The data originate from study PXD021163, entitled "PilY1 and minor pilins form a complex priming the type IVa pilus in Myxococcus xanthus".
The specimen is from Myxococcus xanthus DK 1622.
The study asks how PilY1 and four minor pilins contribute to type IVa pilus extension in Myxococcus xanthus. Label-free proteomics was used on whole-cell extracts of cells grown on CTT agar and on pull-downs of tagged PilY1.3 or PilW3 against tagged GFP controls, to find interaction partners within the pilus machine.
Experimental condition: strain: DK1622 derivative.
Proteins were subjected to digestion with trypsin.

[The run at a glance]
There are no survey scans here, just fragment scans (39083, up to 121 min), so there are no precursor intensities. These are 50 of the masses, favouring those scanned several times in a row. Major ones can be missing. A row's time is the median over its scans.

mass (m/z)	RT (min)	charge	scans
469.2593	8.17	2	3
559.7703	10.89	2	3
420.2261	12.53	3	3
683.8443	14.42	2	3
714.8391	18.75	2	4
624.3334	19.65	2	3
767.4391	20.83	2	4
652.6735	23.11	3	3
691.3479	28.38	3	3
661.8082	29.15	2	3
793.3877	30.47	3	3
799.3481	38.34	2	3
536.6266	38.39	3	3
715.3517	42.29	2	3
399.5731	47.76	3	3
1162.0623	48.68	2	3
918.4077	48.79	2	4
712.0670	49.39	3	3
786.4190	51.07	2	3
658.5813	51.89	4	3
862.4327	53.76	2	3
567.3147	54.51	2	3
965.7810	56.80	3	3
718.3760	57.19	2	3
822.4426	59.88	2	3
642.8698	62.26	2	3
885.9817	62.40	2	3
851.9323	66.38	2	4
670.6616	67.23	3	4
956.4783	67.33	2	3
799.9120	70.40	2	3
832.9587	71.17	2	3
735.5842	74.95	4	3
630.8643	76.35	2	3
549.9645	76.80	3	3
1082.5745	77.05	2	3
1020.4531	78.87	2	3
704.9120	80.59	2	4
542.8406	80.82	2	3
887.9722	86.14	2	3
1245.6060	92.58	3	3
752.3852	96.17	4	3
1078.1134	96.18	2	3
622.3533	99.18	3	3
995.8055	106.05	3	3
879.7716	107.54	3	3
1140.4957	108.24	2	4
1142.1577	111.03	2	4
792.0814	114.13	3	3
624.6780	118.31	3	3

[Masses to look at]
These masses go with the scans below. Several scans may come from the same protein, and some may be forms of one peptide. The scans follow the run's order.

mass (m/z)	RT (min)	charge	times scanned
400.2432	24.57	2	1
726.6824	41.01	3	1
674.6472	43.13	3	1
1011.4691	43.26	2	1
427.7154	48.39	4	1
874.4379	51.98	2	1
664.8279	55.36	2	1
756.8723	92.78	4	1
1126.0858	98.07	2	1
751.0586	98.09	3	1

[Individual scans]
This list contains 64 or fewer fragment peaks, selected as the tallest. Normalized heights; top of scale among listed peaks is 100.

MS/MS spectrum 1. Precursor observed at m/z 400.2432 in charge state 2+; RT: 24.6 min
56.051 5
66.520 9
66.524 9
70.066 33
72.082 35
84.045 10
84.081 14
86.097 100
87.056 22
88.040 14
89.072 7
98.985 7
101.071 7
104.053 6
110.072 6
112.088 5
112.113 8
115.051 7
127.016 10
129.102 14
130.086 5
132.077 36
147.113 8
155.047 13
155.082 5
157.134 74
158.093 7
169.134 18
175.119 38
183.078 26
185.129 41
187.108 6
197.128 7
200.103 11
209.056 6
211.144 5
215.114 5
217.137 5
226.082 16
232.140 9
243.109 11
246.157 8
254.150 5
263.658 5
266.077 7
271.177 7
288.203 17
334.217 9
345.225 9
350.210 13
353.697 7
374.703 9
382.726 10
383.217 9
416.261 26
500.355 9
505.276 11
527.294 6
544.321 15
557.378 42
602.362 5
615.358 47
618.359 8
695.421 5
Annotated peaks:
mz,ion
175.119,y(1) +R
232.140,y(2) +G
345.225,y(3) +L
416.261,y(4) +A
544.321,y(5) +Q
615.358,y(6) +A
185.129,b(2) +AL
158.093,y(1)-NH3
215.114,y(2)-NH3
527.294,y(5)-NH3
157.134,a(2)
84.045,imm. Q-NH3
86.097,imm. L/I
101.071,imm. Q
112.088,imm. R-NH3
Ranked matches: {"ALAQALGR": 0.90, "AIAQQLR": 0.05}

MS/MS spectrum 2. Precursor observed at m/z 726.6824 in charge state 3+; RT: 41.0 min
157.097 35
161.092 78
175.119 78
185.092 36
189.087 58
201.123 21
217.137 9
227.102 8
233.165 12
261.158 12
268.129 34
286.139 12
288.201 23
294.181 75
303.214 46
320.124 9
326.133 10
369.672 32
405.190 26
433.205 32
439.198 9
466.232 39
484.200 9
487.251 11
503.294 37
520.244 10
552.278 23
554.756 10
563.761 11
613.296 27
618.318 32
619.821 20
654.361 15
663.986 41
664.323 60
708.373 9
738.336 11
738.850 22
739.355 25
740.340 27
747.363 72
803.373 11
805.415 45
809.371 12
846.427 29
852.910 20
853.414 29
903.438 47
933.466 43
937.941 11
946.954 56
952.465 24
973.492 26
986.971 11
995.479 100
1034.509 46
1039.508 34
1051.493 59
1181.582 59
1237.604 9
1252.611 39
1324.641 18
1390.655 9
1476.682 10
Annotated peaks:
mz,ion
175.119,y(1) +R
303.214,y(2) +K
503.294,y(4) +AE
618.318,y(5) +D
747.363,y(6) +E
846.427,y(7) +V
933.466,y(8) +S
1034.509,y(9) +T
1181.582,y(10) +F
1252.611,y(11) +A
738.850,y(13)++ +SH
803.373,y(14)++ +E
852.910,y(15)++ +V
903.438,y(16)++ +T
946.954,y(17)++ +S
995.479,y(18)++ +P
663.986,y(18)+++
189.087,b(2) +ST
286.139,b(3) +P
937.941,y(17)-H2O++
986.971,y(18)-NH3++
268.129,b(3)-H2O
563.761,b(11)-H2O++
161.092,a(2)
157.097,internal PS-CO
185.092,internal PS
201.123,internal TV
664.323,y(18)+++ iso1
739.355,y(13)++ iso1
853.414,y(15)++ iso1
Ranked matches: {"STPSTVESHAFTSVEDAEKR": 0.99}

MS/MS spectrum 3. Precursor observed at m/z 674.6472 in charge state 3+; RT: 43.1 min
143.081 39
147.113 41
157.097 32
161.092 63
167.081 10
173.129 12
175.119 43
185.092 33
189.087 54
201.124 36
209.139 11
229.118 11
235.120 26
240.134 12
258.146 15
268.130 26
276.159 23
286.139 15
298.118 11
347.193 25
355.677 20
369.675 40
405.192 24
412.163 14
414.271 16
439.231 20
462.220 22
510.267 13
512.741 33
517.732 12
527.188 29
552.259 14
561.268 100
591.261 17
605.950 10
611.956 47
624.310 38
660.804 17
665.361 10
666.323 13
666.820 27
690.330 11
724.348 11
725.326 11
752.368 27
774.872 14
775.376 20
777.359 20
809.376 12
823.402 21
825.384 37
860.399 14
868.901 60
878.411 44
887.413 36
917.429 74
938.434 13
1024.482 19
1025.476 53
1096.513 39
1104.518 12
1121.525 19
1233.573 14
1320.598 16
Against scan 2, the neutral mass is about 156.11 Da lighter. The peaks in common include that scan's b(2) and b(3). Shifted by that mass: scan 2's y(2) to 147.113 (y(1) here), y(4) to 347.193 (y(3) here), y(5) to 462.220 (y(4) here), y(6) to 591.261 (y(5) here), y(7) to 690.330 (y(6) here).
Annotated peaks:
mz,ion
147.113,y(1) +K
276.159,y(2) +E
347.193,y(3) +A
462.220,y(4) +D
591.261,y(5) +E
690.330,y(6) +V
777.359,y(7) +S
878.411,y(8) +T
1025.476,y(9) +F
1096.513,y(10) +A
1233.573,y(11) +H
1320.598,y(12) +S
660.804,y(12)++
725.326,y(13)++ +E
774.872,y(14)++ +V
825.384,y(15)++ +T
868.901,y(16)++ +S
917.429,y(17)++ +P
611.956,y(17)+++
189.087,b(2) +ST
286.139,b(3) +P
860.399,y(8)-H2O
268.130,b(3)-H2O
161.092,a(2)
258.146,a(3)
157.097,internal PS-CO
167.081,internal PS-H2O
173.129,internal TV-CO
185.092,internal PS
201.124,internal TV
229.118,internal VE
775.376,y(14)++ iso1
Ranked matches: {"STPSTVESHAFTSVEDAEK": 0.99}

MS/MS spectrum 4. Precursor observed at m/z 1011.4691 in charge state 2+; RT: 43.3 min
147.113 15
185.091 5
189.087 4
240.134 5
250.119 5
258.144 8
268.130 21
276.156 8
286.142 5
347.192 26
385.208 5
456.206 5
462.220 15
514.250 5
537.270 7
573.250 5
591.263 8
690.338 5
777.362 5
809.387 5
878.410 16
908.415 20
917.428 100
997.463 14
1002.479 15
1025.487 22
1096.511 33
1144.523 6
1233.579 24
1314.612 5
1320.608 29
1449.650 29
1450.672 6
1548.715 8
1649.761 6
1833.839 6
The same neutral mass as scan 3, in a different charge state and at about the same time. Recurring here: scan 3's y(6), y(7), y(8), y(9), y(10), y(11), y(12) and y(17)++.
Annotated peaks:
mz,ion
147.113,y(1) +K
276.156,y(2) +E
347.192,y(3) +A
462.220,y(4) +D
591.263,y(5) +E
690.338,y(6) +V
777.362,y(7) +S
878.410,y(8) +T
1025.487,y(9) +F
1096.511,y(10) +A
1233.579,y(11) +H
1320.608,y(12) +S
1449.650,y(13) +E
1548.715,y(14) +V
1649.761,y(15) +T
1833.839,y(17) +PS
917.428,y(17)++
189.087,b(2) +ST
286.142,b(3) +P
997.463,b(10)
1144.523,b(11) +F
573.250,y(5)-H2O
268.130,b(3)-H2O
456.206,b(5)-H2O
908.415,b(9)-H2O
1314.612,b(13)-H2O
258.144,a(3)
185.091,internal PS
385.208,internal PSTV
514.250,internal PSTVE
Ranked matches: {"STPSTVESHAFTSVEDAEK": 0.99}

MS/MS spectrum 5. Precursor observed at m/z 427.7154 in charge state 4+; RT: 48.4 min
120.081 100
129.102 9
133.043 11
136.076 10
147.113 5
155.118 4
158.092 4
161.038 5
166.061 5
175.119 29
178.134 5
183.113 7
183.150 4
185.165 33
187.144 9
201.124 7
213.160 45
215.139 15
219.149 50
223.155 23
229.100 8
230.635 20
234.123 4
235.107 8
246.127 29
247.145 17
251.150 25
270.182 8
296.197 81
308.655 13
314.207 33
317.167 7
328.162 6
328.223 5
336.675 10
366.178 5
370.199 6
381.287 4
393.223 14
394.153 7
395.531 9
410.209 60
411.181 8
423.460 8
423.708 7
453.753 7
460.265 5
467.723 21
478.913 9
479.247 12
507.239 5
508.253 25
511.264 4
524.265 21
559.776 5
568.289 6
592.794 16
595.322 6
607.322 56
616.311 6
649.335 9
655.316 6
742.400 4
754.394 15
Annotated peaks:
mz,ion
175.119,y(1) +R
460.265,y(3) +RE
230.635,y(3)++
336.675,y(5)++ +PD
410.209,y(6)++ +F
467.723,y(7)++ +D
592.794,y(9)++ +HI
395.531,y(9)+++
649.335,y(10)++ +L
478.913,y(11)+++ +H
411.181,b(3) +C(cam)LH
524.265,b(4) +L
158.092,y(1)-NH3
655.316,y(5)-NH3
328.162,y(5)-NH3++
133.043,a(1)
246.127,a(2)
423.460,precursor-NH3++++
366.178,internal HID
120.081,imm. F
423.708,precursor-NH3++++ iso1
479.247,y(11)+++ iso1
Ranked matches: {"C(cam)LHLHIDFPDRER": 0.99}

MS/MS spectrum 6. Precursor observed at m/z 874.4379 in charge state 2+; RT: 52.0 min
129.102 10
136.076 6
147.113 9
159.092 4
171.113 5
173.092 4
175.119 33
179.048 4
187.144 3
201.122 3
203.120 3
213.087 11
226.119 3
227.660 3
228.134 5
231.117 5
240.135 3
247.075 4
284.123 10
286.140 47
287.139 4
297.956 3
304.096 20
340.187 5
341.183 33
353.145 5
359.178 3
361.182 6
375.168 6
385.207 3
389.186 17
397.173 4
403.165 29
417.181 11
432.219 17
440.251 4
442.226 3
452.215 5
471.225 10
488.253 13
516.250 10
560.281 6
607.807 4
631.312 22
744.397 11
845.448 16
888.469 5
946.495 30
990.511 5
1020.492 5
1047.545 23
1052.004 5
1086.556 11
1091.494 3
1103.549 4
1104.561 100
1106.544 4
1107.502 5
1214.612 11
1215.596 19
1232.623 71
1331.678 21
Annotated peaks:
mz,ion
175.119,y(1) +R
361.182,y(3) +AD
432.219,y(4) +A
560.281,y(5) +Q
631.312,y(6) +A
744.397,y(7) +L
845.448,y(8) +T
946.495,y(9) +T
1047.545,y(10) +T
1104.561,y(11) +G
1232.623,y(12) +Q
1331.678,y(13) +V
171.113,b(2) +IG
286.140,b(3) +D
417.181,b(4) +M
516.250,b(5) +V
1086.556,y(11)-H2O
1214.612,y(12)-H2O
1215.596,y(12)-NH3
607.807,y(12)-H2O++
389.186,a(4)
488.253,a(5)
203.120,internal MV-CO
228.134,internal VQ
231.117,internal MV
247.075,internal DM
304.096,internal GDM
403.165,internal GDMV
Ranked matches: {"IGDMVQGTTTLAQAADR": 0.99}

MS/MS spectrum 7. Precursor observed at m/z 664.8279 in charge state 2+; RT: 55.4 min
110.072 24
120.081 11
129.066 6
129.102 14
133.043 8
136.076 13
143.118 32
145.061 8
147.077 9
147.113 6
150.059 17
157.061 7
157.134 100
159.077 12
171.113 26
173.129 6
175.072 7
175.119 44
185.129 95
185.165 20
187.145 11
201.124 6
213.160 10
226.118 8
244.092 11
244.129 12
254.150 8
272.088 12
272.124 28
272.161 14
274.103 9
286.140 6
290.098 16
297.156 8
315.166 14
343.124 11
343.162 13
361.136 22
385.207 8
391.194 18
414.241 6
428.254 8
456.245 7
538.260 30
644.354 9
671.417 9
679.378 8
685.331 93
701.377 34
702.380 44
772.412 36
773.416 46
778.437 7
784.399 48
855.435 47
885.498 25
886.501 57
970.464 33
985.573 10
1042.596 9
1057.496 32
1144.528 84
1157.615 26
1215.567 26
Annotated peaks:
mz,ion
175.119,y(1) +R
391.194,y(3) +SE
538.260,y(4) +F
685.331,y(5) +F
784.399,y(6) +V
855.435,y(7) +A
970.464,y(8) +D
1057.496,y(9) +S
1144.528,y(10) +S
1215.567,y(11) +A
185.129,b(2) +LA
272.161,b(3) +S
254.150,b(3)-H2O
157.134,a(2)
147.077,internal SS-CO
157.061,internal SS-H2O
159.077,internal AS
175.072,internal SS
272.088,internal SSD-H2O
274.103,internal SDA
290.098,internal SSD
361.136,internal ASSD
120.081,imm. F
Ranked matches: {"LASSDAVFFSER": 0.99}
Apparently also in the isolation window: VADGVLAGPC(cam)LVR, 2+, precursor 663.86. Ions: b(2) 171.113, b(3) 286.140, b(4) 343.162, y(5) 644.354, y(6) 701.377, y(7) 772.412, y(8) 885.498

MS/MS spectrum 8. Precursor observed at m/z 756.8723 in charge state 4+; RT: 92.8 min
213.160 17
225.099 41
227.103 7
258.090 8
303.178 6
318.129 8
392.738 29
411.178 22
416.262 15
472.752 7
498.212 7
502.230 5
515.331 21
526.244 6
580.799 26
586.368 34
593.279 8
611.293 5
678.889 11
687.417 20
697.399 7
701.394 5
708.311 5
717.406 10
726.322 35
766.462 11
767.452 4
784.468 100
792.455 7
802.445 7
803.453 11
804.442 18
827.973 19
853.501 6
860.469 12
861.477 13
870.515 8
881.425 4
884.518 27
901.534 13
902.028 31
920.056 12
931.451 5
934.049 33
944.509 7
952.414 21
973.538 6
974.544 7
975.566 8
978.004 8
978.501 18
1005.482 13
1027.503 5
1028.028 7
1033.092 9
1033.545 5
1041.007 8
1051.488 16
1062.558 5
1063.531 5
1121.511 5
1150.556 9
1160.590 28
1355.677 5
Annotated peaks:
mz,ion
303.178,y(2) +QR
416.262,y(3) +L
515.331,y(4) +V
586.368,y(5) +A
687.417,y(6) +T
784.468,y(7) +P
392.738,y(7)++
944.509,y(8) +C(cam)
472.752,y(8)++
225.099,b(2) +SH
411.178,b(3) +W
498.212,b(4) +S
611.293,b(5) +L
726.322,b(6) +D
952.414,b(8) +PE
1051.488,b(9) +V
526.244,b(9)++
1150.556,b(10) +V
1005.482,b(18)++
1041.007,b(19)++ +A
766.462,y(7)-H2O
978.501,y(18)-H2O++
1028.028,y(19)-H2O++
593.279,b(5)-H2O
708.311,b(6)-H2O
213.160,internal VL
227.103,internal PE
258.090,internal C(cam)P
502.230,internal WSLD
Ranked matches: {"SHWSLDPEVVFLNHGSFGAC(cam)PTAVLQR": 0.99}

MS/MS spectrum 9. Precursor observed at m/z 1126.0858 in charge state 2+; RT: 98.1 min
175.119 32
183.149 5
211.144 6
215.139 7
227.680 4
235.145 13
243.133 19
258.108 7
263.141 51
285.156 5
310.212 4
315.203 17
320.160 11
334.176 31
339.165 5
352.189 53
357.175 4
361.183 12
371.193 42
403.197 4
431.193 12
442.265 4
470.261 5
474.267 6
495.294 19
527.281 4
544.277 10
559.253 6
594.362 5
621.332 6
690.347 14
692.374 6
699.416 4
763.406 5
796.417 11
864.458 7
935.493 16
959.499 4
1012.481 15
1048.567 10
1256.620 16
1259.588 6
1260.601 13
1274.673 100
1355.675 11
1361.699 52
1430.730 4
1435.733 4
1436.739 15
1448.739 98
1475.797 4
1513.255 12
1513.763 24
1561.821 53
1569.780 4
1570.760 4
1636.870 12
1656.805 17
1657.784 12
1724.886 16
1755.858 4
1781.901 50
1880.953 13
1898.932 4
Annotated peaks:
mz,ion
175.119,y(1) +R
361.183,y(3) +AD
474.267,y(4) +L
621.332,y(5) +F
692.374,y(6) +A
763.406,y(7) +A
864.458,y(8) +T
935.493,y(9) +A
1048.567,y(10) +I
1274.673,y(12) +PE
1361.699,y(13) +S
1448.739,y(14) +S
1561.821,y(15) +L
1724.886,y(16) +Y
1781.901,y(17) +G
1880.953,y(18) +V
243.133,b(2) +LE
371.193,b(3) +Q
470.261,b(4) +V
527.281,b(5) +G
690.347,b(6) +Y
1430.730,y(14)-H2O
215.139,a(2)
442.265,a(4)
258.108,internal EQ
285.156,internal QVG
320.160,internal VGY
334.176,internal GYL
339.165,internal EQV-H2O
357.175,internal EQV
Ranked matches: {"LEQVGYLSSPEIATAAFLADR": 0.99}

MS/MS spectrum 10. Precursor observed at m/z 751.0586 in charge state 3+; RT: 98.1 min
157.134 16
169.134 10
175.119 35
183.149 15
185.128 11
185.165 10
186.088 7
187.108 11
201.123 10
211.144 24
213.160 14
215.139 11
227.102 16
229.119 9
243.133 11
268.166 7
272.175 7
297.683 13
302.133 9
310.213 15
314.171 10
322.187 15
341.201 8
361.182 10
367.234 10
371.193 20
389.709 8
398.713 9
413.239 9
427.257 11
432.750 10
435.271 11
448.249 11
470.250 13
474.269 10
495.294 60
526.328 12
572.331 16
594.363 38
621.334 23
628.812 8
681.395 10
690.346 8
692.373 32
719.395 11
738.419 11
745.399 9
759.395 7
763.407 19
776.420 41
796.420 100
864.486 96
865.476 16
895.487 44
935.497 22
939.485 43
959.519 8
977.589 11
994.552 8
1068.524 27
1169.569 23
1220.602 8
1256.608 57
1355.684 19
The same neutral mass as scan 9, in a different charge state and at about the same time. Recurring here: that scan's b(6), y(1), y(3), y(4), y(5), y(6), y(7) and y(9).
Annotated peaks:
mz,ion
175.119,y(1) +R
361.182,y(3) +AD
474.269,y(4) +L
621.334,y(5) +F
692.373,y(6) +A
763.407,y(7) +A
935.497,y(9) +AT
243.133,b(2) +LE
371.193,b(3) +Q
690.346,b(6) +VGY
745.399,y(7)-H2O
215.139,a(2)
Ranked matches: {"LEQVGYLSSPEIATAAFLADR": 0.99}

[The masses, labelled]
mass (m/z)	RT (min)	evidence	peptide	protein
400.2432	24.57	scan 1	ALAQALGR	ATPase, AAA family (Q1D825)
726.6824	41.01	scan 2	STPSTVESHAFTSVEDAEKR	ATPase, AAA family (Q1D825)
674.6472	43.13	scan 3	STPSTVESHAFTSVEDAEK	ATPase, AAA family (Q1D825)
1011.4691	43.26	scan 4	STPSTVESHAFTSVEDAEK	ATPase, AAA family (Q1D825)
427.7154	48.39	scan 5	C(cam)LHLHIDFPDRER	ATPase, AAA family (Q1D825)
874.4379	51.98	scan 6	IGDMVQGTTTLAQAADR	ATPase, AAA family (Q1D825)
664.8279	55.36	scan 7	LASSDAVFFSER	ATPase, AAA family (Q1D825)
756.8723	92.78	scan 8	SHWSLDPEVVFLNHGSFGAC(cam)PTAVLQR	cefD
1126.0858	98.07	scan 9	LEQVGYLSSPEIATAAFLADR	ATPase, AAA family (Q1D825)
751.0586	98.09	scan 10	LEQVGYLSSPEIATAAFLADR	ATPase, AAA family (Q1D825)

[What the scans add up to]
- Scans 1, 2, 3, 4, 5, 6, 7, 9 and 10: 7 peptides of ATPase, AAA family (MXAN_2989, Q1D825). These scans cover residues 2-42, 63-70, 106-134 and 212-224 of its 312 residues.